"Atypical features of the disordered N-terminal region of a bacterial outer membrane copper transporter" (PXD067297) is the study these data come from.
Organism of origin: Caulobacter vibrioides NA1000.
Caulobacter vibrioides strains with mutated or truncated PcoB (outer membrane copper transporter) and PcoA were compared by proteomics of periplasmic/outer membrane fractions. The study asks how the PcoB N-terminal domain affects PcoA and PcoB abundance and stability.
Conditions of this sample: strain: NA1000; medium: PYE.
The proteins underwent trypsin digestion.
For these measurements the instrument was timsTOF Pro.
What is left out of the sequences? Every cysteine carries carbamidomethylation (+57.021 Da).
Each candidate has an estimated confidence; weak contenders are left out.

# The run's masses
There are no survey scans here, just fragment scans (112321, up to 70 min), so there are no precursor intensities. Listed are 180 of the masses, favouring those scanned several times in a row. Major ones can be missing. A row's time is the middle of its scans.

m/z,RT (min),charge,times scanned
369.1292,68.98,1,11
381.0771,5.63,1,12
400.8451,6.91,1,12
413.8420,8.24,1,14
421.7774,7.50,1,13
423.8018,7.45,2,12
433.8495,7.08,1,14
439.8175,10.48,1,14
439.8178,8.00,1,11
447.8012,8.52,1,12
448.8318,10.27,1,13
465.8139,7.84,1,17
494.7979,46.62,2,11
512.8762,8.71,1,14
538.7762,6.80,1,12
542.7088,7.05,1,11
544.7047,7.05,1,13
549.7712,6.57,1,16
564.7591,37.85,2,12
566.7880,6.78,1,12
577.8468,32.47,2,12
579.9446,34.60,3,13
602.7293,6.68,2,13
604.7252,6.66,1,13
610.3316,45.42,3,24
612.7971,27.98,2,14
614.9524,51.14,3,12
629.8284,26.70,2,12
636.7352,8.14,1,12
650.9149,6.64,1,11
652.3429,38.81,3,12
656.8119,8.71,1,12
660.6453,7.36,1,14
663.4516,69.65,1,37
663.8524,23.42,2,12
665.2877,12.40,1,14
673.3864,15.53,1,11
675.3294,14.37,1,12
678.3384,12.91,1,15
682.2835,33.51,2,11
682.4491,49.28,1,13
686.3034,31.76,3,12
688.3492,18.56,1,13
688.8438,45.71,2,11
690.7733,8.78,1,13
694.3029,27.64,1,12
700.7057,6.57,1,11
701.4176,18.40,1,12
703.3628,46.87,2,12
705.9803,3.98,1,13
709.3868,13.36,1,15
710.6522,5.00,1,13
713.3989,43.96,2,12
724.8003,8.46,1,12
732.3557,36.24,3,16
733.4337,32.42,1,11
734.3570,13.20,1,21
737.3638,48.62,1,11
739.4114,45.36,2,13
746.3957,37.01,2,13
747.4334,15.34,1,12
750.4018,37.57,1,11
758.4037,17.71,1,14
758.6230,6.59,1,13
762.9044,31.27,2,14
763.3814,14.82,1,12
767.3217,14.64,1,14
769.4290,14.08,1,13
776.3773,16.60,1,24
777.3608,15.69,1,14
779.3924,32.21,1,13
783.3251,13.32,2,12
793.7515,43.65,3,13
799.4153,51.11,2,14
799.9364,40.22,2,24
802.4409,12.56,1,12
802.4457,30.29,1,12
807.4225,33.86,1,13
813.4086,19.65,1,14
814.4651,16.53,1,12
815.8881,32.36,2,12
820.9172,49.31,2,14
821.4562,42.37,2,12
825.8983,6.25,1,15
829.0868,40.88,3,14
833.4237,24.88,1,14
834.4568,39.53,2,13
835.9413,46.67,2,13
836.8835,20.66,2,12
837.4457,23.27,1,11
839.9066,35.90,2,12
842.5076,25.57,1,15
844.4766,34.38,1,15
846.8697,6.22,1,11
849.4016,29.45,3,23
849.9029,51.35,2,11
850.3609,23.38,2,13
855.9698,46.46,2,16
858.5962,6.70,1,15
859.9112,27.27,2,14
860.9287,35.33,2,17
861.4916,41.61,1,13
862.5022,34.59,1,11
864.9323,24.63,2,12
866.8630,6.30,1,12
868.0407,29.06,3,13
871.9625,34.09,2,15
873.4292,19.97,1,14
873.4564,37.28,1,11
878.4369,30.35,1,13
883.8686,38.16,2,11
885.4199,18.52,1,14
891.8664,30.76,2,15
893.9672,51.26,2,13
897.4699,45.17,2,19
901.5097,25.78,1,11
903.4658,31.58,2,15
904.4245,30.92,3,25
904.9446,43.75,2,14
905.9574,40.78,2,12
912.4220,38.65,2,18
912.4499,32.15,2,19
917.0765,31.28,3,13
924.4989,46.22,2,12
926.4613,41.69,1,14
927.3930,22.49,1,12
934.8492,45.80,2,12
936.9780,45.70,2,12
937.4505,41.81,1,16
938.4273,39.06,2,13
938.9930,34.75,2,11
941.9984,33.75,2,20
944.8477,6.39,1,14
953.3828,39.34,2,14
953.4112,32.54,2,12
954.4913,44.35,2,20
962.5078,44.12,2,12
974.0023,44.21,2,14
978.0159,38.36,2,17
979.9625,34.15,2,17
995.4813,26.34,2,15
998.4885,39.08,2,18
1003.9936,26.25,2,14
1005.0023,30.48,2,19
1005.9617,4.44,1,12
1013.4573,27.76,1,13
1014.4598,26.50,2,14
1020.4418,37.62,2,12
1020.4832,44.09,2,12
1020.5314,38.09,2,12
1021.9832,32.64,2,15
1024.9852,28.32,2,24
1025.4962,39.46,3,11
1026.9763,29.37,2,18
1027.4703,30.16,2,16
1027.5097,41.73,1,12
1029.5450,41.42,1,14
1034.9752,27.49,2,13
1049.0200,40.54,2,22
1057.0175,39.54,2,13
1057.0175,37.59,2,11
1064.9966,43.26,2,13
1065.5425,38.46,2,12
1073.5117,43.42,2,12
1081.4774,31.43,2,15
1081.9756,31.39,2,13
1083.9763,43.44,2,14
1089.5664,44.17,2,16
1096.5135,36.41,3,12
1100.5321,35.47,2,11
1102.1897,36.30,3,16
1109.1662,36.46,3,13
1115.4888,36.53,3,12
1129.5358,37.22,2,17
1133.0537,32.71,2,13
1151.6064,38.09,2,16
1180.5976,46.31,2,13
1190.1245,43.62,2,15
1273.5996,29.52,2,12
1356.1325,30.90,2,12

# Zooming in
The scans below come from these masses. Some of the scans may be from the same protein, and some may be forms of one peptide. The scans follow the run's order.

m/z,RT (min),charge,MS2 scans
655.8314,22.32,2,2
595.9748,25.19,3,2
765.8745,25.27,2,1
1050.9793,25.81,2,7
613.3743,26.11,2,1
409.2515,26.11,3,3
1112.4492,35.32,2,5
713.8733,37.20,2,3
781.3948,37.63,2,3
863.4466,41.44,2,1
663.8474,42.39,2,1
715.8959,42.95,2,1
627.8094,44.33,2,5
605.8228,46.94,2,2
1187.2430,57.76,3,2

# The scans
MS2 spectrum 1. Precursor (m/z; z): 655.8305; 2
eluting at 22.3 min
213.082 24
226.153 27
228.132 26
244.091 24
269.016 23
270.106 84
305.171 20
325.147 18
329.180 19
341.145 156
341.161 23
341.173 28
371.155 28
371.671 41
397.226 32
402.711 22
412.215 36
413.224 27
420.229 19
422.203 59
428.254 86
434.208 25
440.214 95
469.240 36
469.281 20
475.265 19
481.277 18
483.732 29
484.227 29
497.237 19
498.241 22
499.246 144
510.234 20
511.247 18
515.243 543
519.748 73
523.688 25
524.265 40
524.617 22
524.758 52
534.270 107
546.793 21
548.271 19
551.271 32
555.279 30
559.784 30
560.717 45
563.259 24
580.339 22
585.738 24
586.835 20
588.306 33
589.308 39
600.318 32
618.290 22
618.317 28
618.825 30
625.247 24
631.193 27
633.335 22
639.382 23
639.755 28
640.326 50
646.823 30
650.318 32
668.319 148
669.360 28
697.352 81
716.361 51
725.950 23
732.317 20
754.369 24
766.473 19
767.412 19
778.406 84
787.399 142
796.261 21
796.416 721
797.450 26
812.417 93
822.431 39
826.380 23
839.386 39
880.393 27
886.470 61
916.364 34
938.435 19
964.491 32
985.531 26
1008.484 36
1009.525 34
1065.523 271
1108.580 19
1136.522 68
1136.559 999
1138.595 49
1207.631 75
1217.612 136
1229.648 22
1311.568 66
Match: KPSADPTVPDGAVG
Confidence: 0.99
Source protein: Probable cytosol aminopeptidase (pepA, Q9A7M9)
Annotation:
mz,ion
226.153,b2
228.132,y3-H2O
244.091,internal DGA
270.106,internal PDG
341.145,internal PDGA
371.155,internal PSAD
440.214,internal PDGAV
497.237,y6-H2O
499.246,b5
515.243,y6
524.265,b11-H2O++
524.758,b11-NH3++
559.784,b12-H2O++
618.317,b13++
646.823,precursor-H2O++
669.360,a7
697.352,b7
778.406,b8-H2O
796.416,b8
812.417,y9
1008.484,b10
1065.523,b11
1136.559,b12
1217.612,b13-H2O

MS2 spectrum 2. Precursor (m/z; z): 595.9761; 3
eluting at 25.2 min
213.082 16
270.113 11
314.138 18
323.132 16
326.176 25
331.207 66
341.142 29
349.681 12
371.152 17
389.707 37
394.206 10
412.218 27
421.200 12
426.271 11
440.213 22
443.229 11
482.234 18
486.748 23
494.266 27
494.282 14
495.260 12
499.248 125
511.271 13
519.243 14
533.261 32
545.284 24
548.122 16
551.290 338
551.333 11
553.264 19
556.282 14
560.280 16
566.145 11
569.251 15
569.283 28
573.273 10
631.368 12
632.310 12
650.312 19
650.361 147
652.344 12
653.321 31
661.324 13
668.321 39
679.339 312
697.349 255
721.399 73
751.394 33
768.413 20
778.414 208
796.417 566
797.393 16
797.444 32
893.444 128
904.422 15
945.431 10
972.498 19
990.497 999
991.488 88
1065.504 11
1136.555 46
Against scan 1, the neutral mass is about 475.26 Da heavier. The peaks in common include that scan's b5, b7, b8, b11 and b12. Moved by the same mass: scan 1's y6 to 990.497 (y10 here).
Match: KPSADPTVPDGAVGYGVR
Confidence: 0.99
Source protein: Probable cytosol aminopeptidase (pepA, Q9A7M9)
Annotation:
mz,ion
331.207,y3
341.142,internal PDGA
371.152,internal PSAD
389.707,y8++
440.213,internal PDGAV
486.748,y10-H2O++
494.266,y4
499.248,b5
533.261,b11++
545.284,y11++
551.290,y5
569.251,internal PSADPT
650.361,y6
679.339,b7-H2O
697.349,b7
721.399,y7
778.414,y8
796.417,b8
797.393,b17-H2O++
893.444,y9
972.498,y10-H2O
990.497,y10
1065.504,b11
1136.555,b12

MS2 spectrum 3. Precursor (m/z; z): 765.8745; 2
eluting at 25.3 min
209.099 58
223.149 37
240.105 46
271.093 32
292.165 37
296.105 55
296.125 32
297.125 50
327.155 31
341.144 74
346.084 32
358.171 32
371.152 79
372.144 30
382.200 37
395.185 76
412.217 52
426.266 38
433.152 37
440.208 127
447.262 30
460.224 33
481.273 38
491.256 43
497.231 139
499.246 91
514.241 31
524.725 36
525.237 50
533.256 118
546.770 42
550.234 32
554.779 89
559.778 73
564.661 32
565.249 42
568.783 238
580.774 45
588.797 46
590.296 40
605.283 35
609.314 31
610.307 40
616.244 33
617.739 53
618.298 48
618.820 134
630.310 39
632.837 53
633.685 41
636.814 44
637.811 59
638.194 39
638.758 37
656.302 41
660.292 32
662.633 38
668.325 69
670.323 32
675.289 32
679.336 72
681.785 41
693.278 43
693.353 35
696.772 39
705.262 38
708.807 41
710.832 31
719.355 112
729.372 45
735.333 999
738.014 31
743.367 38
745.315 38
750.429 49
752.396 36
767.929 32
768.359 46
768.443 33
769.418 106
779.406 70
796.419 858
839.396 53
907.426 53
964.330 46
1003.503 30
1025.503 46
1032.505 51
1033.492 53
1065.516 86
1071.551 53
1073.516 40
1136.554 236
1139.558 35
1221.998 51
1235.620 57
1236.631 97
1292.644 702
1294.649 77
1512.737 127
Compared with scan 1, the neutral mass is about 220.09 Da heavier. Shared peaks include that scan's b5, b8, b11 and b12. Shifted by that mass: that scan's y6 to 735.333 (y8 here), y9 to 1032.505 (y11 here).
Match: KPSADPTVPDGAVGYG
Confidence: 0.80
Alternative assignments: other, 0.20
Source protein: Probable cytosol aminopeptidase (pepA, Q9A7M9), if the peptide is right
Annotation:
mz,ion
296.125,y3
341.144,internal PDGA
371.152,internal PSAD
395.185,y4
497.231,internal PDGAVG
499.246,b5
533.256,b11++
559.778,b12-H2O++
568.783,b12++
609.314,b13-H2O++
637.811,b14-H2O++
679.336,b7-H2O
719.355,b15-H2O++
735.333,y8
779.406,b8-NH3
796.419,b8
1032.505,y11
1065.516,b11
1136.554,b12
1235.620,b13
1292.644,b14

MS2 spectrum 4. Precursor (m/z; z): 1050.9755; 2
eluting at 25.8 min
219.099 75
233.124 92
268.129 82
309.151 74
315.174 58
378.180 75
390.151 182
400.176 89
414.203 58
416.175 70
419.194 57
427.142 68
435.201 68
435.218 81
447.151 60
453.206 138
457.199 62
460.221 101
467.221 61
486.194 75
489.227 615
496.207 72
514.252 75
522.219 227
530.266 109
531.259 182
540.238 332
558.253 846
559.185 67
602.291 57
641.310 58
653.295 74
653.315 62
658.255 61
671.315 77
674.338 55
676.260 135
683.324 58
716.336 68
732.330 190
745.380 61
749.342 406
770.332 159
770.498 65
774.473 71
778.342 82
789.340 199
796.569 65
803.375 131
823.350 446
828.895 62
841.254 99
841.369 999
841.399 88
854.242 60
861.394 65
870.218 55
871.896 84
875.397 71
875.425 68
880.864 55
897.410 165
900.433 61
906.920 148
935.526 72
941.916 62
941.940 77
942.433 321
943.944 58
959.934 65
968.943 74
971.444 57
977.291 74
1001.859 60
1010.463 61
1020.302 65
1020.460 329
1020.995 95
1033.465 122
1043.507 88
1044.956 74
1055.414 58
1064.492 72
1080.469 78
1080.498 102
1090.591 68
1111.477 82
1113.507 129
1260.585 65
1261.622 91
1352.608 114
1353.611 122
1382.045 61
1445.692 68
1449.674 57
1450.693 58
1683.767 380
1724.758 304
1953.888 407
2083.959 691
Match: GSTGPASPDAPAASANPYAGAAAE
Confidence: 0.90
Source protein: Protein GrpE (grpE, B8GXP4)
Annotation:
mz,ion
219.099,y2
400.176,b5
453.206,b6-H2O
460.221,internal PYAGA
489.227,y6
531.259,internal PYAGAA
540.238,b7-H2O
558.253,b7
749.342,y8
770.332,b9
823.350,b10-H2O
841.369,b10
1080.498,b13
1260.585,y14
1352.608,b16
1353.611,b16 13C
1449.674,b17
1683.767,b19
1953.888,b23

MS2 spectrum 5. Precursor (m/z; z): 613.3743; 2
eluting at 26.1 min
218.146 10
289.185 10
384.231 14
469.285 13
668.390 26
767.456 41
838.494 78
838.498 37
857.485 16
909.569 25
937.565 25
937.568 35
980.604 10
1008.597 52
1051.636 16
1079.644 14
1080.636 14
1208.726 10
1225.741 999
Match: LVRPAMVAVAAK
Confidence: 0.99
Source protein: Protein GrpE (grpE, B8GXP4)
Annotation:
mz,ion
218.146,y2
289.185,y3
384.231,b7++
469.285,b9++
668.390,b6
767.456,b7
838.498,b8
857.485,y9
909.569,a9
937.565,b9
980.604,a10
1008.597,b10
1051.636,a11
1079.644,b11
1225.741,precursor

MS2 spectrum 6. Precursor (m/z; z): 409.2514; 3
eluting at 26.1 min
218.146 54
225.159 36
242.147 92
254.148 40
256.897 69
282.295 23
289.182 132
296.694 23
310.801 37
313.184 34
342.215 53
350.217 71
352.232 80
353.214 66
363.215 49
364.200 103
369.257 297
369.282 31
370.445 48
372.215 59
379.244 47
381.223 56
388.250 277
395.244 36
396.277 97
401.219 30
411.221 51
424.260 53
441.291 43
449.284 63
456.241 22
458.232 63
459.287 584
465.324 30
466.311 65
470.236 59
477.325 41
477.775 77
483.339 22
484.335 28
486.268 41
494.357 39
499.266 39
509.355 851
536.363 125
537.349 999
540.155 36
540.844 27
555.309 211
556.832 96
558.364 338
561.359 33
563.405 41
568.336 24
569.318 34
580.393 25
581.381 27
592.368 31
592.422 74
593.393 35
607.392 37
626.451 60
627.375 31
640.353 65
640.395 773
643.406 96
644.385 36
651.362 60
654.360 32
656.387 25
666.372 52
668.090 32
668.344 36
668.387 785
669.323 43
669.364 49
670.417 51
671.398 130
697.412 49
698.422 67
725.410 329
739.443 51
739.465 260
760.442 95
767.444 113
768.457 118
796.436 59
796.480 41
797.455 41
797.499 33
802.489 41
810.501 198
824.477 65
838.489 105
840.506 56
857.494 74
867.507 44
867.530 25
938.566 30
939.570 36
The same neutral mass as scan 5, at another charge and at about the same time. Recurring here: that scan's b6, b7, b8, y2, y3 and y9.
Match: LVRPAMVAVAAK
Confidence: 0.99
Source protein: Protein GrpE (grpE, B8GXP4)
Annotation:
mz,ion
218.146,y2
242.147,internal AVA
289.182,y3
313.184,internal AVAA
352.232,b3-NH3
369.257,b3
372.215,y8-NH3++
388.250,y4
401.219,internal MVAV
449.284,b4-NH3
459.287,y5
466.311,b4
509.355,a5
537.349,b5
556.832,y11++
558.364,y6
640.395,a6
651.362,b6-NH3
668.387,b6
739.465,a7
760.442,y8
767.444,b7
810.501,a8
838.489,b8
857.494,y9

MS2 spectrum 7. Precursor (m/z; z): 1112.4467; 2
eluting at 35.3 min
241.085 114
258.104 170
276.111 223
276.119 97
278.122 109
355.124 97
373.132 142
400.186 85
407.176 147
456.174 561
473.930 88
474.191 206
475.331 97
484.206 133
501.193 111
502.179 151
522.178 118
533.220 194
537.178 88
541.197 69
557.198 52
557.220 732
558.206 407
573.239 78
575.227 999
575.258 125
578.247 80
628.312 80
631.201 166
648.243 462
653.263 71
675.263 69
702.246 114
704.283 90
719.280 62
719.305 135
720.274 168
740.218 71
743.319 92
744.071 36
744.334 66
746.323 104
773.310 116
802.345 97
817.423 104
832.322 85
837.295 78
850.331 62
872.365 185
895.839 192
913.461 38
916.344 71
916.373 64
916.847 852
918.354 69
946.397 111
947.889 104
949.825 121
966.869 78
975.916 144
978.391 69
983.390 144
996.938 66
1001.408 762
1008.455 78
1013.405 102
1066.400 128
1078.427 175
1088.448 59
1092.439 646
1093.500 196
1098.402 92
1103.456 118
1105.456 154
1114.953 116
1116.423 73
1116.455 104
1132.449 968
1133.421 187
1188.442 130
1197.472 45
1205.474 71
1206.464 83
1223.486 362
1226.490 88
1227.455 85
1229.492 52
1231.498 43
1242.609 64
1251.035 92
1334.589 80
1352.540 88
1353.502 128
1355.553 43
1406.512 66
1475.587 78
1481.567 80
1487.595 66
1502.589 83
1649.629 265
Match: TDEQTPAEEMPFEADDAAQE
Confidence: 0.99
Source protein: Protein GrpE (grpE, B8GXP4)
Annotation:
mz,ion
258.104,y2-H2O
276.119,y2
355.124,internal DEQ-H2O
373.132,internal DEQ
400.186,y4-H2O
456.174,b4-H2O
474.191,b4
533.220,y5
557.220,b5-H2O
558.206,b5-NH3
575.227,b5
648.243,y6
675.263,internal PFEADD
702.246,y7-NH3
719.280,y7
743.319,b7
872.365,b8
983.390,b9-H2O
1001.408,b9
1092.439,y10
1103.456,precursor-H2O++
1132.449,b10
1205.474,y11-H2O
1206.464,y11-NH3
1223.486,y11
1229.492,b11
1352.540,y12
1481.567,y13
1487.595,b13-H2O

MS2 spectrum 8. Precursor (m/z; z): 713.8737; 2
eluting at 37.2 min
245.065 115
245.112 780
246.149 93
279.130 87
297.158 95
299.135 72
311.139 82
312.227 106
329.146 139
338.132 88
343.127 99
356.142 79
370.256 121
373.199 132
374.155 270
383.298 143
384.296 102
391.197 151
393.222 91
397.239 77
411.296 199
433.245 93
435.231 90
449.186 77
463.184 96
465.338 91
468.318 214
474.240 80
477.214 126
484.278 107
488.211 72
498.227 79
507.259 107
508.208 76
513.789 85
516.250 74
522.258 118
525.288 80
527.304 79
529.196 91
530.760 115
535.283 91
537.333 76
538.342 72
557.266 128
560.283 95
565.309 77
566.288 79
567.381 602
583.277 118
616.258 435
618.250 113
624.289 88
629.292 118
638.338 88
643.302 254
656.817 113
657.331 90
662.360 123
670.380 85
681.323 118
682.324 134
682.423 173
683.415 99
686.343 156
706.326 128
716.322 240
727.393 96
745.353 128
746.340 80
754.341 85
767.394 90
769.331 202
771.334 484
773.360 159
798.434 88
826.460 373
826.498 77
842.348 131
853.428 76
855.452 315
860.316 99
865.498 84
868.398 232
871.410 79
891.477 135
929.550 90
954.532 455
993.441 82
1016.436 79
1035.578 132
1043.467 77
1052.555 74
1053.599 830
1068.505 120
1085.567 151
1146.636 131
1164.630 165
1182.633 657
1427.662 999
Match: VVLVGVDGSGAVEPE
Confidence: 0.99
Source protein: Probable cytosol aminopeptidase (pepA, Q9A7M9)
Annotation:
mz,ion
245.112,y2
312.227,b3
329.146,internal GVDG
356.142,y3-H2O
374.155,y3
383.298,a4
411.296,b4
468.318,b5
567.381,b6
583.277,y6-H2O
682.423,b7
826.460,b9
842.348,y9-H2O
954.532,b11
1016.436,y11
1035.578,b12-H2O
1053.599,b12
1164.630,b13-H2O
1182.633,b13

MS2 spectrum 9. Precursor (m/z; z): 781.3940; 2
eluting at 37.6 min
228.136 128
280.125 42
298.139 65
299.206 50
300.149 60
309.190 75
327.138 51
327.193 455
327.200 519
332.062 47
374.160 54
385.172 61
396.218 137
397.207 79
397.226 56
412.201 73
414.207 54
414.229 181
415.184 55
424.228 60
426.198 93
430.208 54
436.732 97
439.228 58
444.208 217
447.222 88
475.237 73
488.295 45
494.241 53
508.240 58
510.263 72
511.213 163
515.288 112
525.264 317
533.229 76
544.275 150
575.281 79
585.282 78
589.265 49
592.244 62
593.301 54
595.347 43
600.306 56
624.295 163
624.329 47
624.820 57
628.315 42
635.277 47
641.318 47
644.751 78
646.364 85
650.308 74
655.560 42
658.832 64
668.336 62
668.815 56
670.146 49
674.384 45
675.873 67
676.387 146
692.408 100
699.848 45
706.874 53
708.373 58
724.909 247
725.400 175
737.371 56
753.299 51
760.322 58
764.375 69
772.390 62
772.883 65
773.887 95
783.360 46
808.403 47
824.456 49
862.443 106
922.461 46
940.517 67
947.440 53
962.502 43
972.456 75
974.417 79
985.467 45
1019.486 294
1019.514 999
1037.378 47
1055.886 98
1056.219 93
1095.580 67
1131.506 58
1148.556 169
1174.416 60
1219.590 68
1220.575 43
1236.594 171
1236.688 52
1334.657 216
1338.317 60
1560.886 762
Match: NLVSEPANILHPEE
Confidence: 0.99
Source protein: Probable cytosol aminopeptidase (pepA, Q9A7M9)
Annotation:
mz,ion
228.136,b2
298.139,internal EPA
299.206,a3
309.190,b3-H2O
327.200,b3
374.160,y3
385.172,internal SEPA
396.218,b4-H2O
397.207,b4-NH3
414.229,b4
510.263,y9++
511.213,y4
525.264,b5-H2O
624.295,y5
646.364,internal PANILH
658.832,y12-H2O++
737.371,y6
772.390,precursor-H2O++
772.883,precursor-NH3++
922.461,y8
1019.514,y9
1148.556,y10
1334.657,y12

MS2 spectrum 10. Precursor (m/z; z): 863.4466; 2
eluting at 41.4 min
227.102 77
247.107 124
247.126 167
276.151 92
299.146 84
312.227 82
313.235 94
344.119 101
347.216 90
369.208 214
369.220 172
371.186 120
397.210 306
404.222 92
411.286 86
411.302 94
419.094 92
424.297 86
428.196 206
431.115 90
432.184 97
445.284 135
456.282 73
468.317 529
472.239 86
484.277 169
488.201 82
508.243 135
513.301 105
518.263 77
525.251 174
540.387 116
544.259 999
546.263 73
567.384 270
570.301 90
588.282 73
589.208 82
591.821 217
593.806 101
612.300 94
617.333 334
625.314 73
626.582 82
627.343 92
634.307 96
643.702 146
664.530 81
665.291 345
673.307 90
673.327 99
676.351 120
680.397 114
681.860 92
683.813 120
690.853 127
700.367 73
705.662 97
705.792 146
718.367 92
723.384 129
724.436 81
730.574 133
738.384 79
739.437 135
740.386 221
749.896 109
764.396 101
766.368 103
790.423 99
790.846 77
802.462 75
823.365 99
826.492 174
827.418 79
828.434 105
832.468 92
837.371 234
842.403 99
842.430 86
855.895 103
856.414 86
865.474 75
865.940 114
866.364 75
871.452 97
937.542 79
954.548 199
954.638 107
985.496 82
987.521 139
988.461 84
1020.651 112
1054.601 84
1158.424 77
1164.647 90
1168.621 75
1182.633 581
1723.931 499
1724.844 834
Relative to scan 8, the neutral mass is about 299.15 Da heavier. The peaks in common include scan 8's b3, b4, b5, b6 and b13. Shifted by that mass: that scan's y2 to 544.259 (y5 here), y3 to 673.307 (y6 here).
Match: VVLVGVDGSGAVEPEAVE
Confidence: 0.90
Source protein: Probable cytosol aminopeptidase (pepA, Q9A7M9)
Annotation:
mz,ion
247.126,y2
312.227,b3
397.210,internal AVEP
411.302,b4
468.317,b5
544.259,y5
567.384,b6
673.307,y6
739.437,b8
865.474,b10-H2O
1182.633,b13

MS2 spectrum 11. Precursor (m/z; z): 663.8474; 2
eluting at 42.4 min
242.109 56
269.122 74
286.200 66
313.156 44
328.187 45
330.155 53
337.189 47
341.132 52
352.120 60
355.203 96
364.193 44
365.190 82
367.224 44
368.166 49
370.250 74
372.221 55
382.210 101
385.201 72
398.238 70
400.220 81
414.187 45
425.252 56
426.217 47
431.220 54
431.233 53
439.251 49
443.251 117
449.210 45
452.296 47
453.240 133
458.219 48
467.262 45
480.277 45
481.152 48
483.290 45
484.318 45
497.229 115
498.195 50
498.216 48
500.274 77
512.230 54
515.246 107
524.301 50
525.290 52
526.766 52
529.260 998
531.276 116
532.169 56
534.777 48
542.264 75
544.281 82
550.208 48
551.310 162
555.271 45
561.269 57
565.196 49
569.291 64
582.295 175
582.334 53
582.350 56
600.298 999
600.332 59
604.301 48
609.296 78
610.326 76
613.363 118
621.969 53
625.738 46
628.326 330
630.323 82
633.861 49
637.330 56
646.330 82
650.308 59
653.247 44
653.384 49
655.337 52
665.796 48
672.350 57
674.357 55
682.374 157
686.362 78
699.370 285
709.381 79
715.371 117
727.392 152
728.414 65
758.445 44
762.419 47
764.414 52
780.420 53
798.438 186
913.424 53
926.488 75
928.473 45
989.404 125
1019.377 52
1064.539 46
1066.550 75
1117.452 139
Match: GQTLDIVAPNGLE
Confidence: 0.75
Alternative assignments: GQTLDLVAPNGLE, 0.25
Leucine and isoleucine cannot be told apart here.
Source protein: Probable cytosol aminopeptidase (pepA, Q9A7M9)
Annotation, assuming the first:
mz,ion
269.122,b3-H2O
328.187,internal DIV
372.221,a4
382.210,b4-H2O
400.220,b4
443.251,internal TLDI
497.229,b5-H2O
498.216,b5-NH3
512.230,y5-NH3
515.246,b5
529.260,y5
582.295,y6-H2O
600.298,y6
600.332,a6
610.326,b6-H2O
628.326,b6
655.337,precursor-NH3++
699.370,y7
709.381,b7-H2O
727.392,b7
780.420,b8-H2O
798.438,b8
1066.550,b11

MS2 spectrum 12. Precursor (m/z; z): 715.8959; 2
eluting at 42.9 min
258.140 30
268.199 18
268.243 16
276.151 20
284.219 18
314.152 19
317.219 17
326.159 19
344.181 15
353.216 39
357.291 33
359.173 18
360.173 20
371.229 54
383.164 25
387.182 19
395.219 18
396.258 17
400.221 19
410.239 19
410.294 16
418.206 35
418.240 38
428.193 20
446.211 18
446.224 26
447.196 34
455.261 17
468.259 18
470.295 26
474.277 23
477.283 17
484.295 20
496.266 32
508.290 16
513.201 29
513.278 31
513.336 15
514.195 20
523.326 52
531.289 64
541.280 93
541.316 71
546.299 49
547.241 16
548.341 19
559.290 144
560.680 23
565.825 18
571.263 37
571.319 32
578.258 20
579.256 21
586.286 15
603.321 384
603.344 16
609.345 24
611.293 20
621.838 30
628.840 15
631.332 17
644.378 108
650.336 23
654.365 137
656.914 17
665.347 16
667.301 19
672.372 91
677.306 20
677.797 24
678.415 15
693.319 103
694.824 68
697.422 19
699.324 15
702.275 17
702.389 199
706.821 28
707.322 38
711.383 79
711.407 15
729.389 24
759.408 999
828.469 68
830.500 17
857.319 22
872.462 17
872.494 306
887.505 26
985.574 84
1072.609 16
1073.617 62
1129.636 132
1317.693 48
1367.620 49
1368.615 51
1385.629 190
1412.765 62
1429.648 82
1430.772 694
Match: LGMGSLLGVGQGSVR
Confidence: 0.99
Source protein: Probable cytosol aminopeptidase (pepA, Q9A7M9)
Annotation:
mz,ion
359.173,b4
371.229,internal GSLL
418.240,y4
428.193,b5-H2O
446.211,b5
541.280,b6-H2O
546.299,y5
559.290,b6
586.286,y6-NH3
603.321,y6
621.838,y13-H2O++
644.378,a7
654.365,b7-H2O
672.372,b7
702.389,y7
711.383,b8-H2O
729.389,b8
759.408,y8
828.469,b9
872.494,y9
985.574,y10
1072.609,y11
1129.636,y12
1317.693,y14
1430.772,precursor

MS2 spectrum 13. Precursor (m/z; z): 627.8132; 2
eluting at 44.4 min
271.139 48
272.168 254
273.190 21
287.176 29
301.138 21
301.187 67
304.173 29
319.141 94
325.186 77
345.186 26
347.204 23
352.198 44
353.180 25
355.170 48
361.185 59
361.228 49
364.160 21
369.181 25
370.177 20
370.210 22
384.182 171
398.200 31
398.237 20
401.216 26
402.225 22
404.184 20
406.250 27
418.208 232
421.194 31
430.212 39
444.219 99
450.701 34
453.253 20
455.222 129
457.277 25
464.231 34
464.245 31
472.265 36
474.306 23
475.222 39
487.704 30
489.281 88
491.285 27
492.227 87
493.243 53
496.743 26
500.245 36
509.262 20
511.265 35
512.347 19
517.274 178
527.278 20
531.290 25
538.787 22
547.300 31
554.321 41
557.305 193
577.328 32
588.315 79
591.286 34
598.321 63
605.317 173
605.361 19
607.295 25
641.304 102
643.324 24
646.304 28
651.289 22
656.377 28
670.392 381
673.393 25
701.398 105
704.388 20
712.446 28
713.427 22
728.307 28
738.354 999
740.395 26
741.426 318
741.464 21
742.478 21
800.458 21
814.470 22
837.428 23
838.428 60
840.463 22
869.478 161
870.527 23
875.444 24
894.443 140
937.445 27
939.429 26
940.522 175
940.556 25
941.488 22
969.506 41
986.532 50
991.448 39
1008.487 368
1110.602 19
Match: FVNGVPWAHLD
Confidence: 0.99
Source protein: Probable cytosol aminopeptidase (pepA, Q9A7M9)
Annotation:
mz,ion
271.139,internal VNG
361.185,b3
384.182,y3
418.208,b4
455.222,y4
489.281,a5
500.245,b5-NH3
517.274,b5
605.317,internal PWAHL
641.304,y5
738.354,y6
837.428,y7
894.443,y8
991.448,y9-NH3
1008.487,b9

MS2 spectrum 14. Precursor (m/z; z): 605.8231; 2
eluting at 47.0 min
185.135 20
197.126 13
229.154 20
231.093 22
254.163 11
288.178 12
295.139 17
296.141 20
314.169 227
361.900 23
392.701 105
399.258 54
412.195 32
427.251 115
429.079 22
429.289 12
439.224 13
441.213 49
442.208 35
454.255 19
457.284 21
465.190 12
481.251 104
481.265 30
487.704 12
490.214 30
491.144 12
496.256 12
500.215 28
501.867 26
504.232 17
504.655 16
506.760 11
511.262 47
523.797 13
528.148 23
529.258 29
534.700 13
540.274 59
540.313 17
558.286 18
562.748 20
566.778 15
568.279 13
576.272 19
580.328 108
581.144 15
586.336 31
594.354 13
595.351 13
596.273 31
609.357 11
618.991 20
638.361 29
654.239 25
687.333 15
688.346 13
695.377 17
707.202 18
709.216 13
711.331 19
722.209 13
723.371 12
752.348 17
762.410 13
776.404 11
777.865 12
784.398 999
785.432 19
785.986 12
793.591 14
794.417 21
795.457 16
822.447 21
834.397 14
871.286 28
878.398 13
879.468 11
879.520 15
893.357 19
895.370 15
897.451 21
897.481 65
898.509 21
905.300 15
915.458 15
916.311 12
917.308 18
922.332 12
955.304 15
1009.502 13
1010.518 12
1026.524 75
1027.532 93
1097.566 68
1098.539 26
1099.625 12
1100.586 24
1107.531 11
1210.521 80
Match: IAELPFVHVGE
Confidence: 0.99
Source protein: Stalk cross-band protein StpA (stpA, A0A0H3CCF8)
Annotation:
mz,ion
314.169,b3
392.701,y7++
399.258,a4
427.251,b4
441.213,y4
454.255,b8++
481.251,internal PFVH
540.274,y5
687.333,y6
784.398,y7
879.468,y8-H2O
897.481,y8
1026.524,y9
1027.532,y9 13C
1097.566,y10

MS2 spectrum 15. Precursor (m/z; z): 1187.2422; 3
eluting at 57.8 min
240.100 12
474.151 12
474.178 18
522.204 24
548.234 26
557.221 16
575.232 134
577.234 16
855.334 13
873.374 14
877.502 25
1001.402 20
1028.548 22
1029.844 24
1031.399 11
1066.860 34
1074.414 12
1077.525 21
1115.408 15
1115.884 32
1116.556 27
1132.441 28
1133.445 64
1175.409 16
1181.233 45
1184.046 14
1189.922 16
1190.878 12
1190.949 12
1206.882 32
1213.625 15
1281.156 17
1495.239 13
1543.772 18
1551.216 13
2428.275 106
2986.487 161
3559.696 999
Relative to scan 7, this peptide measures about 1335.83 Da heavier. Shared peaks include that scan's b5, b9 and b10. Moved by the same mass: scan 7's y10 to 2428.275 (y22 here).
Match: TDEQTPAEEMPFEADDAAQEIEALKLEVAQLK
Confidence: 0.60
Alternative assignments: other, 0.40
Source protein: Protein GrpE (grpE, B8GXP4), if the peptide is right
Annotation:
mz,ion
474.178,b4
557.221,b5-H2O
575.232,b5
855.334,b8-NH3
877.502,y16++
1001.402,b9
1115.408,b10-NH3
1132.441,b10
1181.233,precursor-H2O+++
1543.772,y28++
1551.216,b28++
2428.275,y22
3559.696,precursor

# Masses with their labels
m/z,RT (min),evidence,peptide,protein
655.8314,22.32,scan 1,KPSADPTVPDGAVG,pepA
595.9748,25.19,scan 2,KPSADPTVPDGAVGYGVR,pepA
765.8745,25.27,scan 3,KPSADPTVPDGAVGYG (uncertain),"pepA, if the peptide is right"
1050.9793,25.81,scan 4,GSTGPASPDAPAASANPYAGAAAE,grpE
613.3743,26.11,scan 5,LVRPAMVAVAAK,grpE
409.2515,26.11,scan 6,LVRPAMVAVAAK,grpE
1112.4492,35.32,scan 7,TDEQTPAEEMPFEADDAAQE,grpE
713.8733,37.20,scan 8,VVLVGVDGSGAVEPE,pepA
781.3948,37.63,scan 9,NLVSEPANILHPEE,pepA
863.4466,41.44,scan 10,VVLVGVDGSGAVEPEAVE,pepA
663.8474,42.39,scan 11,GQTLDIVAPNGLE (I or L uncertain),pepA
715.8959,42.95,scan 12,LGMGSLLGVGQGSVR,pepA
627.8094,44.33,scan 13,FVNGVPWAHLD,pepA
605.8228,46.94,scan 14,IAELPFVHVGE,stpA
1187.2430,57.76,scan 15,TDEQTPAEEMPFEADDAAQEIEALKLEVAQLK (uncertain),"grpE, if the peptide is right"

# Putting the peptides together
- Scans 1, 2, 8, 9, 10, 11, 12 and 13: 8 peptides of Probable cytosol aminopeptidase (pepA, Q9A7M9). These scans cover residues 57-69, 73-90, 180-193, 219-233, 446-456 and 464-481 of its 493 residues. Scan 3 may belong here too.
- Scans 4, 5, 6 and 7: 3 peptides of Protein GrpE (grpE, B8GXP4). These scans cover residues 2-21 and 161-196 of its 208 residues. Scan 15 may belong here too.